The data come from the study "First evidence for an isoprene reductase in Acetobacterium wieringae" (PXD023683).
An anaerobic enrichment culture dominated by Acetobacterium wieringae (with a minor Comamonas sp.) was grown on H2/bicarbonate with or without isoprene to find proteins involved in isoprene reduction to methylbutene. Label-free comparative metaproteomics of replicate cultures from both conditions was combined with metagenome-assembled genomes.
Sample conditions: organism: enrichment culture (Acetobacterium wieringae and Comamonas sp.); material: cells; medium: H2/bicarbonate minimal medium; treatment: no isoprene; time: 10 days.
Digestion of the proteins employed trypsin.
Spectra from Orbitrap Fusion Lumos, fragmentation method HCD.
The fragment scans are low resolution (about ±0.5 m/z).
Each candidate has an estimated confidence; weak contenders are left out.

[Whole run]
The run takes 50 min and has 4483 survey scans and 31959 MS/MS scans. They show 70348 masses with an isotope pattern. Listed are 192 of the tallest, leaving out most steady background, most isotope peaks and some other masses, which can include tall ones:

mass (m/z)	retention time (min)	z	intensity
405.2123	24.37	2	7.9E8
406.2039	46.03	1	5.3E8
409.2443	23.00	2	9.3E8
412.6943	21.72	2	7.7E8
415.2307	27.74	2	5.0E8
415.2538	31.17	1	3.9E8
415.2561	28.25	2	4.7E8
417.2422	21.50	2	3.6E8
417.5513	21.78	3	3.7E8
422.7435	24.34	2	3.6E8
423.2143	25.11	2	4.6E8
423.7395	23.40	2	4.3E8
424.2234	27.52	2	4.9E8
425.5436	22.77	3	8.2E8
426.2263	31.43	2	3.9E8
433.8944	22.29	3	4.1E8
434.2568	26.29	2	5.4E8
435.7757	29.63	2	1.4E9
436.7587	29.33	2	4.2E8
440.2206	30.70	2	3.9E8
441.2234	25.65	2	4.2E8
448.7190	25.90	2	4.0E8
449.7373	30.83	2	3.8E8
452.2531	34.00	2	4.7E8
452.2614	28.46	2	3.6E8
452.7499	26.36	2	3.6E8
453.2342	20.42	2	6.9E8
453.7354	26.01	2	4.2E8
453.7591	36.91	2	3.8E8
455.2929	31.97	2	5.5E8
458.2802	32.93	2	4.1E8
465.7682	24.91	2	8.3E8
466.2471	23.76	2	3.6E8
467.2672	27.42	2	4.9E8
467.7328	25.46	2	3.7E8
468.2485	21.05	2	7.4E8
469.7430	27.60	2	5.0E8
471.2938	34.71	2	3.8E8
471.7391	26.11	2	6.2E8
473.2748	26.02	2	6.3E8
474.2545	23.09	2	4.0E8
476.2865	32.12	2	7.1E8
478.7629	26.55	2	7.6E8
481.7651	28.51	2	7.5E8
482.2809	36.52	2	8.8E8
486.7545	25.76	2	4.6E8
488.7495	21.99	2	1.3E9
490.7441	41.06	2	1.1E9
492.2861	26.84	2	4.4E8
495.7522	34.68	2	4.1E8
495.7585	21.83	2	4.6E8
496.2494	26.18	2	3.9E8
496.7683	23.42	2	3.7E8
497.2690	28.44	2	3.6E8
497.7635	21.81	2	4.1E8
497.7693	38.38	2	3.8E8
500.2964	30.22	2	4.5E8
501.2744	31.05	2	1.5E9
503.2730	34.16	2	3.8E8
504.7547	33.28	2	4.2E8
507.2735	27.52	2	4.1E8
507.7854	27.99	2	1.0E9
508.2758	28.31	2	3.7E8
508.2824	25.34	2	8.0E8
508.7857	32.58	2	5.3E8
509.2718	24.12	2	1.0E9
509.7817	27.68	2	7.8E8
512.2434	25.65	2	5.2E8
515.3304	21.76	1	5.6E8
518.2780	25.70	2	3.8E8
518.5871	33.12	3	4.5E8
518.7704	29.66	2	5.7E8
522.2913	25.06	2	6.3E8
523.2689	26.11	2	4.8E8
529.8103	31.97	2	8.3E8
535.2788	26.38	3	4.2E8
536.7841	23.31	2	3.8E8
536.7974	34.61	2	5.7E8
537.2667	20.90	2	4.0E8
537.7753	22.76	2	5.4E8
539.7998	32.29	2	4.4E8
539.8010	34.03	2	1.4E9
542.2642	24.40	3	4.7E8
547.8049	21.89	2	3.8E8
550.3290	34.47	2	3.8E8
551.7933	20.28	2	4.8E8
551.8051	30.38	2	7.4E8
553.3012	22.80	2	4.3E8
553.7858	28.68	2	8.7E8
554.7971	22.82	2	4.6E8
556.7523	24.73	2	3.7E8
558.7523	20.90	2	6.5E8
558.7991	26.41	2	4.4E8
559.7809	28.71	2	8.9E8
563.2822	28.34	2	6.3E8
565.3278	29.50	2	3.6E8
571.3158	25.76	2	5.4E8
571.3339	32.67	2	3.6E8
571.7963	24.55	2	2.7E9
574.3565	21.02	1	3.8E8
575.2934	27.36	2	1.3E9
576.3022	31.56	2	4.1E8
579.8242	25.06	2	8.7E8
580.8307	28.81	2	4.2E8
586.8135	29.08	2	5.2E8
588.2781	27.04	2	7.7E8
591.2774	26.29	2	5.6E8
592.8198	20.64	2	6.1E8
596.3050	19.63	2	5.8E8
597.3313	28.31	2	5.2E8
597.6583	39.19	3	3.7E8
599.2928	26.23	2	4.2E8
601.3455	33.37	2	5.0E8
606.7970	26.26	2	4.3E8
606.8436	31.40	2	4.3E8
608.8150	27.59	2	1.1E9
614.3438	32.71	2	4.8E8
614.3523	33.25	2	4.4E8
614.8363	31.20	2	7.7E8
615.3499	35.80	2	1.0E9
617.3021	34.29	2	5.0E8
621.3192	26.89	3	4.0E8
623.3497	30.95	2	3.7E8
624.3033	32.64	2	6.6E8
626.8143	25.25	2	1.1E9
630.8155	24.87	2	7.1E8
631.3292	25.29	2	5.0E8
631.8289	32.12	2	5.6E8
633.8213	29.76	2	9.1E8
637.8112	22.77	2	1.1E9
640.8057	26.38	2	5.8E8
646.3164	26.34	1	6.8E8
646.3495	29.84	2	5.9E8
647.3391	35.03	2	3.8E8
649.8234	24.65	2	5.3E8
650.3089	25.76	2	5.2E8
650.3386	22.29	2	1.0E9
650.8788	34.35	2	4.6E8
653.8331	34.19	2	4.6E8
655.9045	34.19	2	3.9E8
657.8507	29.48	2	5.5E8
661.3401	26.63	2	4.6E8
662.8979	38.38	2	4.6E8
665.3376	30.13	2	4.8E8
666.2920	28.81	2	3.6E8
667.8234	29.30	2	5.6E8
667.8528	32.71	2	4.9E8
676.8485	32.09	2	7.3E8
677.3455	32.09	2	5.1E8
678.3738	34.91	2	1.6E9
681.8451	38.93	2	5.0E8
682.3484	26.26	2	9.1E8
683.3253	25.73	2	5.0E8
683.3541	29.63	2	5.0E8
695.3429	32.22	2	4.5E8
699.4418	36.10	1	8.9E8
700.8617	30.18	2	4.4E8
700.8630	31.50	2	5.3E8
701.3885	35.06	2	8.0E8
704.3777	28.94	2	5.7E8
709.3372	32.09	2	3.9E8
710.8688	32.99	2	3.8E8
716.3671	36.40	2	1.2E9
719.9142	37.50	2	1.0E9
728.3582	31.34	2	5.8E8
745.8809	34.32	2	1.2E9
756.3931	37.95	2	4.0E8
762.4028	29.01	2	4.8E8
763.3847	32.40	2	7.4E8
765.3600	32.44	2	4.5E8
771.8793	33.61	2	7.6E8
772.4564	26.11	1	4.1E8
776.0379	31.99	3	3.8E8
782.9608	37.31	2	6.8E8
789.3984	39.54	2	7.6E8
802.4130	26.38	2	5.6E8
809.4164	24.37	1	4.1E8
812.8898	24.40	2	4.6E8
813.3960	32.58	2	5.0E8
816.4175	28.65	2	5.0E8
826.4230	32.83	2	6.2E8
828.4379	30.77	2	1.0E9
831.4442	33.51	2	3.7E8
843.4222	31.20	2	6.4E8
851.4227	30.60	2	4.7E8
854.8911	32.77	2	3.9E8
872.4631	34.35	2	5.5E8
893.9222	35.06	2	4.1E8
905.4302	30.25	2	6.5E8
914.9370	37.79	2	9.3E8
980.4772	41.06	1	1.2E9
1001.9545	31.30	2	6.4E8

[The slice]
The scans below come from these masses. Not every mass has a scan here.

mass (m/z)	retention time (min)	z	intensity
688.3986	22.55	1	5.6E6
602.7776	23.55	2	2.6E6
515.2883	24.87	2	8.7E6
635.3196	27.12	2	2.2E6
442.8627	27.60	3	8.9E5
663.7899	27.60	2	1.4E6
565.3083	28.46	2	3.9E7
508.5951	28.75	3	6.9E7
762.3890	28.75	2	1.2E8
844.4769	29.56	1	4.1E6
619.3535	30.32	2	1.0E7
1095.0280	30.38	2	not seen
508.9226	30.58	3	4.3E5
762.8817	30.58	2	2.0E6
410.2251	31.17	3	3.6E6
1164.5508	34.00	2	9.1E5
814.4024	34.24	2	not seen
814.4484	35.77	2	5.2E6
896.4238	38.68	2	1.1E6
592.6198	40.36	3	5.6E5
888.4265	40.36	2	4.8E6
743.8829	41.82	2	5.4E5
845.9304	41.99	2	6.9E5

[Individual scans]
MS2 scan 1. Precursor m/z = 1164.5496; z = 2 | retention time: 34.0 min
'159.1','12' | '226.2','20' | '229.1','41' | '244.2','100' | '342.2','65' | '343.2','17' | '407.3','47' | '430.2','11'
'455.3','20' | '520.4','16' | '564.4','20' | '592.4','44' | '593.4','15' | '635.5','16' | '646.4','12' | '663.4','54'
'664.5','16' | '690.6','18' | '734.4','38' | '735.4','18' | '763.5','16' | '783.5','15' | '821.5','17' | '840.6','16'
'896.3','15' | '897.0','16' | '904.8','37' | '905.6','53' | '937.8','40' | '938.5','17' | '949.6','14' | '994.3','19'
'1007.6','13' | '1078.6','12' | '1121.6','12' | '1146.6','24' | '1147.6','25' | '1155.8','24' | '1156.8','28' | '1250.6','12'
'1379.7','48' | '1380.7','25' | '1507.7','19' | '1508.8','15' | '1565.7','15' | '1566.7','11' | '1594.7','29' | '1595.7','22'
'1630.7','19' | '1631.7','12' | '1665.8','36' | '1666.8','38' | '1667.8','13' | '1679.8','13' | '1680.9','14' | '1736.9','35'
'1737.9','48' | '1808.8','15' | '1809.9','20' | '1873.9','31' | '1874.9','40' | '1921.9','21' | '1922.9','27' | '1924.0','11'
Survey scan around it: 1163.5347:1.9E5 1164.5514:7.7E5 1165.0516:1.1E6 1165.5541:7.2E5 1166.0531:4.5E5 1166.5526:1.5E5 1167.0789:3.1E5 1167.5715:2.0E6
First choice: NNLLHAASGENEEWNELYPK, 0.99
Fragment assignments: immonium W (159.1) | y2-H2O (226.2) | b2 (229.1) | y2 (244.2) | b3 (342.2) | y3 (407.3) | b4 (455.3) | y4 (520.4) | a5 (564.4) | b5 (592.4) | b5+i (593.4) | a6 (635.5) | b6-NH3 (646.4) | b6 (663.4) | b6+i (664.5) | b13²⁺ (690.6) | b7 (734.4) | b7+i (735.4) | y6 (763.5) | b14²⁺ (783.5) | b8 (821.5) | b15²⁺ (840.6) | y16²⁺ (937.8) | y7 (949.6) | y17²⁺ (994.3) | b10 (1007.6) | y8 (1078.6) | b11 (1121.6) | precursor-H2O²⁺ (1155.8) | b12 (1250.6) | b13 (1379.7) | b13+i (1380.7) | y12 (1507.7) | y12+i (1508.8) | b14 (1565.7) | b14+i (1566.7) | y13 (1594.7) | y13+i (1595.7) | y14 (1665.8) | y14+i (1666.8) | b15 (1679.8) | b15+i (1680.9) | y15 (1736.9) | b16 (1808.8) | b16+i (1809.9) | y16 (1873.9) | y16+i (1874.9) | b17 (1921.9) | b17+i (1922.9)

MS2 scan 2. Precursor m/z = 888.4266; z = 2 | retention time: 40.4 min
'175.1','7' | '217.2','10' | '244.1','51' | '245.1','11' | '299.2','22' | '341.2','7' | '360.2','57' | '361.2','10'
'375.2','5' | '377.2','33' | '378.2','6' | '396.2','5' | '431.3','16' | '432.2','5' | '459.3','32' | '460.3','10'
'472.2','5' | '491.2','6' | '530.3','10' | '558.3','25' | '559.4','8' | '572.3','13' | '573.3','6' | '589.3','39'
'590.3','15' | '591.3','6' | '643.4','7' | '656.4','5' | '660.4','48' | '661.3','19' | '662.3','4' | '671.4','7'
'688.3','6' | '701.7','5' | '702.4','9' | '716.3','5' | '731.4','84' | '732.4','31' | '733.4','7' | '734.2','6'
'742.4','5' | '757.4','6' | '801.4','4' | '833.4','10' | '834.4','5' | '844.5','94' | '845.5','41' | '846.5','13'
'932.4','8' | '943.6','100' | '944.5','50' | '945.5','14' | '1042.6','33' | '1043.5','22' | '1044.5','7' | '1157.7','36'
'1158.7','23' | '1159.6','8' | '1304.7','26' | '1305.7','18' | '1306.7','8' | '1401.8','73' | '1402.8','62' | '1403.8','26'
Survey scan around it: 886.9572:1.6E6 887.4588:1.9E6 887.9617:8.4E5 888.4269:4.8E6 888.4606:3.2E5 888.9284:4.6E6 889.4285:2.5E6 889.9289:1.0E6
First choice: AGDMPFDVVIAAPDAMR, 0.99
Fragment assignments: y1 (175.1) | b3 (244.1) | y3-NH3 (360.2) | y3-NH3+i (361.2) | b4 (375.2) | y3 (377.2) | y3+i (378.2) | b5 (472.2) | y5-NH3 (572.3) | y5-NH3+i (573.3) | y5 (589.3) | y5+i (590.3) | y6-NH3 (643.4) | y6 (660.4) | y6+i (661.3) | y13²⁺ (701.7) | b7-H2O (716.3) | y7 (731.4) | y7+i (732.4) | b8 (833.4) | b8+i (834.4) | y8 (844.5) | y8+i (845.5) | b9 (932.4) | y9 (943.6) | y9+i (944.5) | y10 (1042.6) | y10+i (1043.5) | y11 (1157.7) | y11+i (1158.7) | y12 (1304.7) | y12+i (1305.7) | y13 (1401.8) | y13+i (1402.8)

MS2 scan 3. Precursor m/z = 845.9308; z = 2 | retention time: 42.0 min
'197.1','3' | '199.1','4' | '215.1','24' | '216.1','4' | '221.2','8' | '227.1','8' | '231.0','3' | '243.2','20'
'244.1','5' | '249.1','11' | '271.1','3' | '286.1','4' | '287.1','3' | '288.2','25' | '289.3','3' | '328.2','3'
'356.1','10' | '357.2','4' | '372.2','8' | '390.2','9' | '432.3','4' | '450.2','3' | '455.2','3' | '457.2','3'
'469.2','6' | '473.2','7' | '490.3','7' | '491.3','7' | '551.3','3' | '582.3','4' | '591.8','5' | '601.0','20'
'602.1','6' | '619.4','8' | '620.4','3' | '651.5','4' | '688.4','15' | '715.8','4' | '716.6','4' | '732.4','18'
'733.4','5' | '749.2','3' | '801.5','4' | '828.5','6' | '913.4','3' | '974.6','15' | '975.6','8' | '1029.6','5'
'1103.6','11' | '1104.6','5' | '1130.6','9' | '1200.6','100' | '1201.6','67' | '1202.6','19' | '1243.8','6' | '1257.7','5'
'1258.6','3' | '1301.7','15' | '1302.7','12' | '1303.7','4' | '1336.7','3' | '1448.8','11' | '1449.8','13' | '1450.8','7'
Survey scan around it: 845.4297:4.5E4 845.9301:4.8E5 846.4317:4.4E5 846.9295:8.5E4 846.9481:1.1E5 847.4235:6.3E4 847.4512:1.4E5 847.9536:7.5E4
First choice: EIFTPEEILESDLR, 0.99
Fragment assignments: a2 (215.1) | b2 (243.2) | y2-NH3 (271.1) | y2 (288.2) | b3-H2O (372.2) | b3 (390.2) | y4 (490.3) | y10²⁺ (601.0) | y5 (619.4) | y5+i (620.4) | y11²⁺ (651.5) | y6 (732.4) | y6+i (733.4) | y8 (974.6) | y8+i (975.6) | y9 (1103.6) | y9+i (1104.6) | y10 (1200.6) | y11 (1301.7) | y11+i (1302.7) | y12 (1448.8)

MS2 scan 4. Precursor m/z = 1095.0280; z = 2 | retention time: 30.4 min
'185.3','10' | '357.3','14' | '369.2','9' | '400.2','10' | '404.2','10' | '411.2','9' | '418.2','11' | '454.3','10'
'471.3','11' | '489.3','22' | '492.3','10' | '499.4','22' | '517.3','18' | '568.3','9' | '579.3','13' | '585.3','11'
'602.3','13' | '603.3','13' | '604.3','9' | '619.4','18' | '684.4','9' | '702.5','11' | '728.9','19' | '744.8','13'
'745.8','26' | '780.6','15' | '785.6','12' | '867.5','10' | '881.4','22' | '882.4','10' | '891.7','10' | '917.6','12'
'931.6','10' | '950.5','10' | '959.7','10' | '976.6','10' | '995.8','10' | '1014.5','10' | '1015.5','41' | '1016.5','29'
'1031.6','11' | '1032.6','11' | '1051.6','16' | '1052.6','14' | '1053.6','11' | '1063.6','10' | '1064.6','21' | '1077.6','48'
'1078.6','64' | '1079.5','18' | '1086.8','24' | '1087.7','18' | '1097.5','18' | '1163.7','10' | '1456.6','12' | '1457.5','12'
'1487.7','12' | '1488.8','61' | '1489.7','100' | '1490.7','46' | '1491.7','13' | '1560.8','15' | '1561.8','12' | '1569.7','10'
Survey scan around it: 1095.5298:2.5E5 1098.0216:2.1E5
First choice: LVSSNEAPGGN(+0.98)VSGTTDMNPIK, 0.35 or LVSSN(+0.98)EAPGGNVSGTTDMNPIK, 0.15
Fragment assignments (best match): a2 (185.3) | y3 (357.3) | b4-H2O (369.2) | y4-NH3 (454.3) | y4 (471.3) | y5-NH3 (585.3) | y5 (602.3) | b7-NH3 (684.4) | y15²⁺ (744.8) | y16²⁺ or b8-H2O (780.6) | y9 (976.6) | y10 (1063.6) | y15 (1488.8) | b17-H2O (1569.7)

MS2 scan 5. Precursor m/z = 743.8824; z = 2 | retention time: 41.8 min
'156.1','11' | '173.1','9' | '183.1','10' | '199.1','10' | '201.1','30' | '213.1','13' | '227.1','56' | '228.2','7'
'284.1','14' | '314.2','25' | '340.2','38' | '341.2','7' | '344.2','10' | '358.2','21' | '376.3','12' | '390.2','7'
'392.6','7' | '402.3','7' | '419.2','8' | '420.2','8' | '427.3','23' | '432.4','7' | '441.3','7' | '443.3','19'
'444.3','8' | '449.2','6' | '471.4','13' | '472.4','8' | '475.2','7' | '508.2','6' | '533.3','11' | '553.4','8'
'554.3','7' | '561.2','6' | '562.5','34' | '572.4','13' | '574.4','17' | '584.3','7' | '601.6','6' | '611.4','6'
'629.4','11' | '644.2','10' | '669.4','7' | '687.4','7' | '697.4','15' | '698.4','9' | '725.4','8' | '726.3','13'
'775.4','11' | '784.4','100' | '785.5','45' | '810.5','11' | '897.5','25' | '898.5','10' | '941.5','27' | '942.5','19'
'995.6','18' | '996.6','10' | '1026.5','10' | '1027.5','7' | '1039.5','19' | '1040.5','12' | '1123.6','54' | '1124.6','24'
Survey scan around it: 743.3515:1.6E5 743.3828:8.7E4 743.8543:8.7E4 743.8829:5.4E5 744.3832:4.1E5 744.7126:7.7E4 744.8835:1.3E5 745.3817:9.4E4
First choice: EAYPELPLFITGH, 0.99
Fragment assignments: y1 (156.1) | a2 (173.1) | b2-H2O (183.1) | b2 (201.1) | y2 (213.1) | y3 (314.2) | y6²⁺ (344.2) | y4 (427.3) | b4-H2O (443.3) | y10-H2O²⁺ (553.4) | y10²⁺ (562.5) | b5-H2O (572.4) | y5 (574.4) | y6-H2O (669.4) | y6 (687.4) | y7 (784.4) | y7+i (785.5) | y8 (897.5) | y8+i (898.5) | y9 (1026.5) | y9+i (1027.5) | y10 (1123.6) | y10+i (1124.6)

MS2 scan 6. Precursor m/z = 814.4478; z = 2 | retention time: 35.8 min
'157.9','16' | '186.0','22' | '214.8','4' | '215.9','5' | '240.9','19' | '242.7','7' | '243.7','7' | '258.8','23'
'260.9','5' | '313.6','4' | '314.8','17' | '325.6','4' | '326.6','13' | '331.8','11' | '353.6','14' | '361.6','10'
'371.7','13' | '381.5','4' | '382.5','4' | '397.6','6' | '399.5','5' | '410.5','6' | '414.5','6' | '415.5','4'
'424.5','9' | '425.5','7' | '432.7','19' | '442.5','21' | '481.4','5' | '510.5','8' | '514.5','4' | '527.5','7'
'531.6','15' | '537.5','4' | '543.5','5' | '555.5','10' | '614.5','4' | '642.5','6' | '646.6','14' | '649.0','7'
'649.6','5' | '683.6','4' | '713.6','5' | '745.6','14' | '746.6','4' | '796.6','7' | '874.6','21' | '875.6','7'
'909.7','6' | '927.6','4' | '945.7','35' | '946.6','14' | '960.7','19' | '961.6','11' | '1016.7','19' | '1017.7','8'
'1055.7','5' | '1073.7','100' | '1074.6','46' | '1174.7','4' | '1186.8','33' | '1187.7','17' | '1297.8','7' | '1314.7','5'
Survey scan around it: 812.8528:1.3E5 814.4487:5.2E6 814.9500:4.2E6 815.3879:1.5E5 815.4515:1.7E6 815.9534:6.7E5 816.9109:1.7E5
First choice: ALEQLGAAEVDVATLK, 0.99
Fragment assignments: b4-H2O (424.5) | b4 (442.5) | y5-NH3 (514.5) | a5 (527.5) | y5 (531.6) | b5 (555.5) | y6 (646.6) | b7 (683.6) | y7 (745.6) | y7+i (746.6) | y8 (874.6) | y8+i (875.6) | y9-H2O (927.6) | y9 (945.7) | y9+i (946.6) | y10 (1016.7) | y10+i (1017.7) | y11-H2O (1055.7) | y11 (1073.7) | y11+i (1074.6) | y12 (1186.8) | y12+i (1187.7) | y13-NH3 (1297.8)

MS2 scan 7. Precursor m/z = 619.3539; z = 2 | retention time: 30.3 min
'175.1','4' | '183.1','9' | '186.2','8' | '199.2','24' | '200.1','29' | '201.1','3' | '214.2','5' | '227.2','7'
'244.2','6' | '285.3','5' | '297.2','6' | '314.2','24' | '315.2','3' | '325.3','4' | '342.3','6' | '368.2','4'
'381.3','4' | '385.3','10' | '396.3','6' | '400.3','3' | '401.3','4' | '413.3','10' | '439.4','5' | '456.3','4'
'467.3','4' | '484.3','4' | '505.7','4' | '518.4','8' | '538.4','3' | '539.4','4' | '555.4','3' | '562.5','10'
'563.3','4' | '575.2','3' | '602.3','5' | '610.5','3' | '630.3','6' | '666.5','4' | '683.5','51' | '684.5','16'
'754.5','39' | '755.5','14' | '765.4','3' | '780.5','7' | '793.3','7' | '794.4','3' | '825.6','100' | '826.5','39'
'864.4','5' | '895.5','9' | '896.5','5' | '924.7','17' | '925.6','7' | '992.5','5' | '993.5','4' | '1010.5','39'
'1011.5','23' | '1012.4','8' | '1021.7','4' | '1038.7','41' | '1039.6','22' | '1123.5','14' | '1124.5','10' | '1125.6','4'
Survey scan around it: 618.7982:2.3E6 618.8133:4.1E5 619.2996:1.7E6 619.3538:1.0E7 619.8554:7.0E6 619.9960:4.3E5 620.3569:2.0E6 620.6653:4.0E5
First choice: AQNVAAPINAIR, 0.98
Fragment assignments: y1 (175.1) | b2-NH3 (183.1) | b2 (200.1) | b3-NH3 (297.2) | b3 (314.2) | a4 (385.3) | b4-NH3 (396.3) | b4 (413.3) | b5-NH3 (467.3) | b5 (484.3) | b6-NH3 (538.4) | b6 (555.4) | precursor-H2O²⁺ (610.5) | y6-NH3 (666.5) | y6 (683.5) | y6+i (684.5) | y7 (754.5) | y7+i (755.5) | b8 (765.4) | y8 (825.6) | y8+i (826.5) | y9 (924.7) | y9+i (925.6) | y10-NH3 (1021.7) | y10 (1038.7) | y10+i (1039.6)

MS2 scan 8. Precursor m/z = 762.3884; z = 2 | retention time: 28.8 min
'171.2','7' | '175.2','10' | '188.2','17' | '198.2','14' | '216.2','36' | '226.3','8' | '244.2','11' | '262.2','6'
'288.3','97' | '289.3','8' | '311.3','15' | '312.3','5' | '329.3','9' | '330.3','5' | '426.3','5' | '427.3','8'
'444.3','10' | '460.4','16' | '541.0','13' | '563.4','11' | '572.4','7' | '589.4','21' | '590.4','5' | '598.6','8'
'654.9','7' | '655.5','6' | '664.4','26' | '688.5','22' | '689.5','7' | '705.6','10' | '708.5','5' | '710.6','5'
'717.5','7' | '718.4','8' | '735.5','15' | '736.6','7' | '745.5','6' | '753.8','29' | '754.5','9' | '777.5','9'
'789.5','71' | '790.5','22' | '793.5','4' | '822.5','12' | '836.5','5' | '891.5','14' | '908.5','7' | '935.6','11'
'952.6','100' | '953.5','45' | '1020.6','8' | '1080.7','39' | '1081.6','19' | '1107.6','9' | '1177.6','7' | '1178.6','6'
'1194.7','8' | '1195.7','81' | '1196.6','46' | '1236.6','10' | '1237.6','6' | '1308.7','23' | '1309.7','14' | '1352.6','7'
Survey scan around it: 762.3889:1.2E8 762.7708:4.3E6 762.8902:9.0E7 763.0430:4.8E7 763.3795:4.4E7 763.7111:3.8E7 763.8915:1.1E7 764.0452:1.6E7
First choice: NTIDKYTVEGDLR, 0.99
Fragment assignments: y1 (175.2) | a2 (188.2) | b2-H2O (198.2) | b2 (216.2) | y2 (288.3) | b3-H2O (311.3) | b3 (329.3) | b4-H2O (426.3) | b4-NH3 (427.3) | b4 (444.3) | y4 (460.4) | y9²⁺ (541.0) | y5 (589.4) | y5+i (590.4) | y10²⁺ (598.6) | y11²⁺ (654.9) | y6 (688.5) | y6+i (689.5) | y12²⁺ (705.6) | b6-H2O (717.5) | b6-NH3 (718.4) | b6 (735.5) | b6+i (736.6) | precursor-H2O²⁺ (753.8) | y7 (789.5) | y7+i (790.5) | b7 (836.5) | b8 (935.6) | y8 (952.6) | y8+i (953.5) | y9 (1080.7) | y9+i (1081.6) | y10-H2O (1177.6) | y10 (1195.7) | y10+i (1196.6) | b11 (1236.6) | b11+i (1237.6) | y11 (1308.7) | y11+i (1309.7)

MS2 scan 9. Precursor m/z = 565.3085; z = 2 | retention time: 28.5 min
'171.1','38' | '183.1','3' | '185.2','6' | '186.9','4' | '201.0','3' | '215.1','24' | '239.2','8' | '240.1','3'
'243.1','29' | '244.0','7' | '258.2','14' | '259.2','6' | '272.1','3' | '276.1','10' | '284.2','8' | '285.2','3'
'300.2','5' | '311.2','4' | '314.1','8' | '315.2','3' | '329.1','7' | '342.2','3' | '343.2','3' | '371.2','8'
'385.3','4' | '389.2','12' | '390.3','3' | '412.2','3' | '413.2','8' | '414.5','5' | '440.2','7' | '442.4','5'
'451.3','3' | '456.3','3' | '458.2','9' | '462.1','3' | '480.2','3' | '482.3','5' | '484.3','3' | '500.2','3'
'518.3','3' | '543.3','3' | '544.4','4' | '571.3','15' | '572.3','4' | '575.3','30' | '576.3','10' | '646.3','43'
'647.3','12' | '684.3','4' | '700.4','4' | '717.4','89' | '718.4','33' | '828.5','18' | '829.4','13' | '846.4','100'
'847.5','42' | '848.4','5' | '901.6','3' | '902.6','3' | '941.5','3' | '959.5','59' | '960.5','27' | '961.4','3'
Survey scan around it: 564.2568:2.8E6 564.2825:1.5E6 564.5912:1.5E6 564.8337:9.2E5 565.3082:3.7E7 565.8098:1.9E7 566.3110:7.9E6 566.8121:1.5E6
First choice: AVIEAAGEIEK, 0.99
Fragment assignments: b2 (171.1) | y2-H2O (258.2) | y2 (276.1) | b3 (284.2) | a4 (385.3) | y3 (389.2) | y3+i (390.3) | b4 (413.2) | a5 (456.3) | b5 (484.3) | y4-H2O (500.2) | y4 (518.3) | y5 (575.3) | y5+i (576.3) | y6 (646.3) | y6+i (647.3) | y7-NH3 (700.4) | y7 (717.4) | y7+i (718.4) | y8-H2O (828.5) | y8 (846.4) | y8+i (847.5) | y9-H2O (941.5) | y9 (959.5) | y9+i (960.5)

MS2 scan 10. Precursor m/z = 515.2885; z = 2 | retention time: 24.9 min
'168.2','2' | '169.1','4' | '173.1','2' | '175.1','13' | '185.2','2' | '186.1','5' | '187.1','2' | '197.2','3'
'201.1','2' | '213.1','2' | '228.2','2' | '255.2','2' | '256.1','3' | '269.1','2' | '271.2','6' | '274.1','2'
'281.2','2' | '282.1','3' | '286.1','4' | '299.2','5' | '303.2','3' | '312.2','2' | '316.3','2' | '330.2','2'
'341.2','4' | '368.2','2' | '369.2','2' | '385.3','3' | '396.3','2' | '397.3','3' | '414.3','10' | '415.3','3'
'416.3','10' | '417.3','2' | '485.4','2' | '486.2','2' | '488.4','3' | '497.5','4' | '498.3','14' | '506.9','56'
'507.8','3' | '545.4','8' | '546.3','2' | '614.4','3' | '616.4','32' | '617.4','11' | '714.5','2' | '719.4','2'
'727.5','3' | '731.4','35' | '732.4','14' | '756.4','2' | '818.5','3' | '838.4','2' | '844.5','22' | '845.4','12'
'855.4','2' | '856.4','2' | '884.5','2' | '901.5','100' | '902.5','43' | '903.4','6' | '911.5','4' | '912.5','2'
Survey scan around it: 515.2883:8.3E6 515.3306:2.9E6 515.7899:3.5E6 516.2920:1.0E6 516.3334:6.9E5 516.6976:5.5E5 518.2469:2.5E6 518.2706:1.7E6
First choice: KGLDAEIQR, 0.99
Fragment assignments: b2-H2O (168.2) | b2-NH3 (169.1) | y1 (175.1) | b2 (186.1) | a3 (271.2) | b3-H2O (281.2) | b3 (299.2) | y2 (303.2) | b4-H2O (396.3) | b4-NH3 (397.3) | b4 (414.3) | b4+i (415.3) | y3 (416.3) | y3+i (417.3) | b5 (485.4) | y4 (545.4) | y4+i (546.3) | b6 (614.4) | y5 (616.4) | y5+i (617.4) | y6-NH3 (714.5) | b7 (727.5) | y6 (731.4) | y6+i (732.4) | b8-NH3 (838.4) | y7 (844.5) | y7+i (845.4) | b8 (855.4) | y8-NH3 (884.5) | y8 (901.5) | y8+i (902.5)

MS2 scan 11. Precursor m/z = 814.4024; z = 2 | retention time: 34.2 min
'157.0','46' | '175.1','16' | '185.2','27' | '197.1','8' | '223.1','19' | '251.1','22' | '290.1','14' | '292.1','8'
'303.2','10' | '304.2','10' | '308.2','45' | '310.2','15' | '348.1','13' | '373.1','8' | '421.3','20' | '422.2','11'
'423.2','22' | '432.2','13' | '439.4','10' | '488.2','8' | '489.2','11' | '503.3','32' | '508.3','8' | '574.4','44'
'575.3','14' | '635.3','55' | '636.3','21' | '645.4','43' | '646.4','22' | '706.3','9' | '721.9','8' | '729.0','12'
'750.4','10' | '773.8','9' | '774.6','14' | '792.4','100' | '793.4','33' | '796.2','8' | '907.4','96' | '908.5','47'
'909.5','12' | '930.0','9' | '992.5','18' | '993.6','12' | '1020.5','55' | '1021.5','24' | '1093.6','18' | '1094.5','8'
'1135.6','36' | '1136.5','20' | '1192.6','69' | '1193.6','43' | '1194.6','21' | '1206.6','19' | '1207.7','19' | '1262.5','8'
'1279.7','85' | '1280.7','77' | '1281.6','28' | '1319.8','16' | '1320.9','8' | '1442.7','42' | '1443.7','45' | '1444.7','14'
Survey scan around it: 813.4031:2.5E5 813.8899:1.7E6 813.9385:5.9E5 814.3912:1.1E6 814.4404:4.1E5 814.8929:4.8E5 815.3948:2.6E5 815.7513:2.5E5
First choice: AIYSGDLDFAAAQER isolated at M+1, 0.90
Fragment assignments: a2 or y1-H2O (157.0) | y1 (175.1) | b2 (185.2) | y2 (304.2) | b3 (348.1) | y3 (432.2) | y4 (503.3) | y5 (574.4) | y5+i (575.3) | y6 (645.4) | y6+i (646.4) | y13²⁺ (721.9) | y7 (792.4) | y7+i (793.4) | y8 (907.4) | y8+i (908.5) | y9 (1020.5) | y9+i (1021.5) | y10 (1135.6) | y10+i (1136.5) | y11 (1192.6) | y11+i (1193.6) | y12-NH3 (1262.5) | y12 (1279.7) | y12+i (1280.7) | y13 (1442.7) | y13+i (1443.7)

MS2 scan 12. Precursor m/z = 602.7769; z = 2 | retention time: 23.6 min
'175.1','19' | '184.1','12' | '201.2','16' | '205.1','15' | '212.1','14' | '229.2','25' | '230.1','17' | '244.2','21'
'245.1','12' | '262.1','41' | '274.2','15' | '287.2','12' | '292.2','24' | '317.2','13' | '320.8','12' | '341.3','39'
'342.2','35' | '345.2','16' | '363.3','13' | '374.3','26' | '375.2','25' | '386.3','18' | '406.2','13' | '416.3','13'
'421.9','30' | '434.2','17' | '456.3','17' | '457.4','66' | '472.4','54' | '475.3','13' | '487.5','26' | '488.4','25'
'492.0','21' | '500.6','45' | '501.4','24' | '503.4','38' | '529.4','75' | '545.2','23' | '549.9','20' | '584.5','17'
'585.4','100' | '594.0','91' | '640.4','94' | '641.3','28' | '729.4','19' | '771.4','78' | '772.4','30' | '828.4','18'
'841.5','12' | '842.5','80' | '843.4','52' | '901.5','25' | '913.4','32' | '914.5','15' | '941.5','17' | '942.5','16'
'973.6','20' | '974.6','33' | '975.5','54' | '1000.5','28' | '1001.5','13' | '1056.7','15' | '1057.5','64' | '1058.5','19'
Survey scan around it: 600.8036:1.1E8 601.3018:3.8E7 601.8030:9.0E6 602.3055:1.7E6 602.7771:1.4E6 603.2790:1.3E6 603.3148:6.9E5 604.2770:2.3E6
First choice: FGSAAMHEAQR, 0.90
Fragment assignments: y1 (175.1) | b2 (205.1) | b3-H2O (274.2) | b3 (292.2) | y5²⁺ (320.8) | b4-H2O (345.2) | b4 (363.3) | y3 (374.3) | y6²⁺ (386.3) | b5-H2O (416.3) | y7²⁺ (421.9) | b5 (434.2) | y8²⁺ (457.4) | y4 (503.4) | y10²⁺ (529.4) | precursor-H2O²⁺ (594.0) | y5 (640.4) | y5+i (641.3) | y6 (771.4) | y6+i (772.4) | y7 (842.5) | y7+i (843.4) | y8 (913.4) | y8+i (914.5) | y9 (1000.5) | y9+i (1001.5) | y10 (1057.5) | y10+i (1058.5)

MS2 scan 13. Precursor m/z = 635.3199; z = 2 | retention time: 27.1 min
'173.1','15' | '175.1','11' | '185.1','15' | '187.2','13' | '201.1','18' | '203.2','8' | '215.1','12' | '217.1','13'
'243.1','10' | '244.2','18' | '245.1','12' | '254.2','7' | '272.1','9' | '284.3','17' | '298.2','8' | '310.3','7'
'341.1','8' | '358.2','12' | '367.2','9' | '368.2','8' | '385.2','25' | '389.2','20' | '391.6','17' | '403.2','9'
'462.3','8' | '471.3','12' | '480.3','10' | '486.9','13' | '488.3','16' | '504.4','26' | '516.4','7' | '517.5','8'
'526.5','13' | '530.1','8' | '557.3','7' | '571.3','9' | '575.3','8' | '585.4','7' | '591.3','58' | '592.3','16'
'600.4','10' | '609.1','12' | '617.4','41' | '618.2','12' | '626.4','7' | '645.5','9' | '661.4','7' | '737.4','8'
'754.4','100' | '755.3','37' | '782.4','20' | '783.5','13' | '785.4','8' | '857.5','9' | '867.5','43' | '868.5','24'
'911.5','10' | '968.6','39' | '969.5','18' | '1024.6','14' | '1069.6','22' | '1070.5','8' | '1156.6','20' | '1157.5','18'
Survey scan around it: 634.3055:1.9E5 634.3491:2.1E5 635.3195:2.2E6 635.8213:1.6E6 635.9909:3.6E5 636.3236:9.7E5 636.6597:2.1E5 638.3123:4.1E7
First choice: LSTTLYSDNQK, 0.99
Fragment assignments: a2 (173.1) | b2 (201.1) | b4-H2O (385.2) | y3 (389.2) | b4 (403.2) | y4 (504.4) | b5 (516.4) | y5 (591.3) | y5+i (592.3) | precursor-H2O²⁺ (626.4) | b6-H2O (661.4) | y6-NH3 (737.4) | y6 (754.4) | y6+i (755.3) | y7 (867.5) | y7+i (868.5) | y8 (968.6) | y8+i (969.5) | y9 (1069.6) | y9+i (1070.5) | y10 (1156.6)

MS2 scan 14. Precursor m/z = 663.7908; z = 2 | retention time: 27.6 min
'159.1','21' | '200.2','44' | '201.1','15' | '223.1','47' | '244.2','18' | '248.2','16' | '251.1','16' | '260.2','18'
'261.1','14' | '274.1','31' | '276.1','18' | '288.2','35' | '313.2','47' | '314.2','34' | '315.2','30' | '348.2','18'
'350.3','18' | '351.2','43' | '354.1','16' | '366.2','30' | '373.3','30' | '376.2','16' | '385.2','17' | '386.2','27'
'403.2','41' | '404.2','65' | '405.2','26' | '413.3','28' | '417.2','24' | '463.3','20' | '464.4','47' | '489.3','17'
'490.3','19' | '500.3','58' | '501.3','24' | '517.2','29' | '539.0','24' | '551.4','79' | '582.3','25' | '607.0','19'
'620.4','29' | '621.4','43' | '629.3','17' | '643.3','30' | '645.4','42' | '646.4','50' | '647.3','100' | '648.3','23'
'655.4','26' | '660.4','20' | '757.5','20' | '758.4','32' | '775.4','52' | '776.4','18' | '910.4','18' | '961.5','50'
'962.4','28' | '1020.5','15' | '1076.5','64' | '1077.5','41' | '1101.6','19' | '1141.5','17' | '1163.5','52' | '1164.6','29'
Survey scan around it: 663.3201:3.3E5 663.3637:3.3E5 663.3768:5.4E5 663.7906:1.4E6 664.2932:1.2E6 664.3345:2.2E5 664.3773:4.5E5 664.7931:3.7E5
First choice: YSDWQFSHEK, 0.99
Fragment assignments: immonium W (159.1) | a2 (223.1) | b2 (251.1) | y2 (276.1) | b3-H2O (348.2) | b3 (366.2) | y3 (413.3) | y4 (500.3) | y4+i (501.3) | y8²⁺ (539.0) | y5-H2O (629.3) | y5 (647.3) | y5+i (648.3) | y6 (775.4) | y6+i (776.4) | y7 (961.5) | y7+i (962.4) | y8 (1076.5) | y8+i (1077.5) | y9 (1163.5) | y9+i (1164.6)

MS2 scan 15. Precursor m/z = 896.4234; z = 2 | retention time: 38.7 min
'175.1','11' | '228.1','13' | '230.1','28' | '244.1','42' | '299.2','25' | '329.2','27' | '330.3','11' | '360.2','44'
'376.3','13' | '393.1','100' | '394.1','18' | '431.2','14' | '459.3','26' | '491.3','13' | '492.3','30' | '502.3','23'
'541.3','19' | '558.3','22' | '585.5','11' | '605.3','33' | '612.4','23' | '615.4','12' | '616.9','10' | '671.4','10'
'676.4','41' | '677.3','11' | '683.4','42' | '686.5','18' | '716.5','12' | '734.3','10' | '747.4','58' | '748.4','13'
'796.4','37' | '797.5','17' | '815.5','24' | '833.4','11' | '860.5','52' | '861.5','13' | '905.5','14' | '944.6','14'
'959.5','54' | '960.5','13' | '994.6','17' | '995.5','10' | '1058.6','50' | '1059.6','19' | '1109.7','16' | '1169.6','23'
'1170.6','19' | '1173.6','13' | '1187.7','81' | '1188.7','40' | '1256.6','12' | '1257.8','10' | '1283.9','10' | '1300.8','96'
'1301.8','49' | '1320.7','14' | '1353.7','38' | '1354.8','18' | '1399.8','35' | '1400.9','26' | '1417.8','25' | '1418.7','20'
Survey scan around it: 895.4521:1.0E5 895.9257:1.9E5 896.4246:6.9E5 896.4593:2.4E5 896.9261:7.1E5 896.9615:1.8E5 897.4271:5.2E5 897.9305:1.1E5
Relative to scan 2, the neutral mass is about 15.99 Da heavier. Recurring here: that scan's b3, b8 and y1. Shifted by that mass: scan 2's y3 to 393.1, y5 to 605.3, y6 to 676.4, y7 to 747.4, y8 to 860.5.
First choice: AGDMPFDVVIAAPDAM(+15.99)R, 0.99
Fragment assignments: y1 (175.1) | b3 (244.1) | y3-NH3 (376.3) | y3 (393.1) | y3+i (394.1) | y4-NH3 (491.3) | y5 (605.3) | y6 (676.4) | y6+i (677.3) | b7-H2O (716.5) | b7 (734.3) | y7 (747.4) | y7+i (748.4) | b8-H2O (815.5) | b8 (833.4) | y8 (860.5) | y8+i (861.5) | y9 (959.5) | y9+i (960.5) | y10 (1058.6) | y10+i (1059.6) | b12-H2O (1169.6) | b12-H2O+i (1170.6) | y11 (1173.6) | b12 (1187.7) | b12+i (1188.7) | y12 (1320.7) | b14 (1399.8) | b14+i (1400.9) | y13 (1417.8) | y13+i (1418.7)

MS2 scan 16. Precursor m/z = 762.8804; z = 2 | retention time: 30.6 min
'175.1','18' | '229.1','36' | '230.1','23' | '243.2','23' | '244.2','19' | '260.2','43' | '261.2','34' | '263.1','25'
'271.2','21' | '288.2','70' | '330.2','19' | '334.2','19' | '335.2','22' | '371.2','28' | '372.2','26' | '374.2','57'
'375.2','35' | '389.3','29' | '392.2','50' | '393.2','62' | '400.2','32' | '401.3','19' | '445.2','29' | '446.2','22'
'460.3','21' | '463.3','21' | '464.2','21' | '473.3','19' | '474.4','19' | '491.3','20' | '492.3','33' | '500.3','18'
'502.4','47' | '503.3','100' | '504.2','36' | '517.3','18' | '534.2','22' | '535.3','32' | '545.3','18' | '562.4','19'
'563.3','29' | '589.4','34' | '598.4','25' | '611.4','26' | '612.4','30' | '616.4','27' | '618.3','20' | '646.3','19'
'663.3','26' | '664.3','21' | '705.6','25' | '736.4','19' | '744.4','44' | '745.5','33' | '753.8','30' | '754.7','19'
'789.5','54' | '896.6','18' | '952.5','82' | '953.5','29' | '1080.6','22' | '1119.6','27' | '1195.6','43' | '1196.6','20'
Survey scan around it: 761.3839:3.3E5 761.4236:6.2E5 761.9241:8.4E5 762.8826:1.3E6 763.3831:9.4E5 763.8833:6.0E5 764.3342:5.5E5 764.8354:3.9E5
Relative to scan 8, this peptide measures about 0.98 Da heavier. Shared peaks include that scan's y4, y5, y7, y8, y9, y10, y10²⁺ and y12²⁺.
First choice: N(+0.98)TIDKYTVEGDLR, 0.95
Fragment assignments: y1 (175.1) | y2-NH3 (271.2) | y2 (288.2) | b3 (330.2) | b4 (445.2) | y4 (460.3) | a5 (545.3) | y5 (589.4) | y10²⁺ (598.4) | y12²⁺ (705.6) | b6 (736.4) | precursor-H2O²⁺ (753.8) | y7 (789.5) | y8 (952.5) | y8+i (953.5) | y9 (1080.6) | y10 (1195.6) | y10+i (1196.6)

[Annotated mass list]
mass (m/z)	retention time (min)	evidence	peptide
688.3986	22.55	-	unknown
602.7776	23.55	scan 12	FGSAAMHEAQR
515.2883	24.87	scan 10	KGLDAEIQR
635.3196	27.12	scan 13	LSTTLYSDNQK
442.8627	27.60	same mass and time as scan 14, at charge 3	YSDWQFSHEK
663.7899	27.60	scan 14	YSDWQFSHEK
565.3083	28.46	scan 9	AVIEAAGEIEK
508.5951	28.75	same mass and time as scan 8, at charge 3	NTIDKYTVEGDLR
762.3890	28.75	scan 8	NTIDKYTVEGDLR
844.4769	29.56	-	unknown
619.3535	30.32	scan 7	AQNVAAPINAIR
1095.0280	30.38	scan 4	LVSSNEAPGGN(+0.98)VSGTTDMNPIK (only a guess)
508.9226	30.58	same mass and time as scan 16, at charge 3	N(+0.98)TIDKYTVEGDLR
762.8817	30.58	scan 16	N(+0.98)TIDKYTVEGDLR
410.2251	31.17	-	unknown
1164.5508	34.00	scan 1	NNLLHAASGENEEWNELYPK
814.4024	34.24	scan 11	AIYSGDLDFAAAQER isolated at M+1
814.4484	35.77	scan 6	ALEQLGAAEVDVATLK
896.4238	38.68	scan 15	AGDMPFDVVIAAPDAM(+15.99)R
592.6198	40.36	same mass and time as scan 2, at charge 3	AGDMPFDVVIAAPDAMR
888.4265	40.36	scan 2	AGDMPFDVVIAAPDAMR
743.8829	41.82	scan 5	EAYPELPLFITGH
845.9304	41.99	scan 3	EIFTPEEILESDLR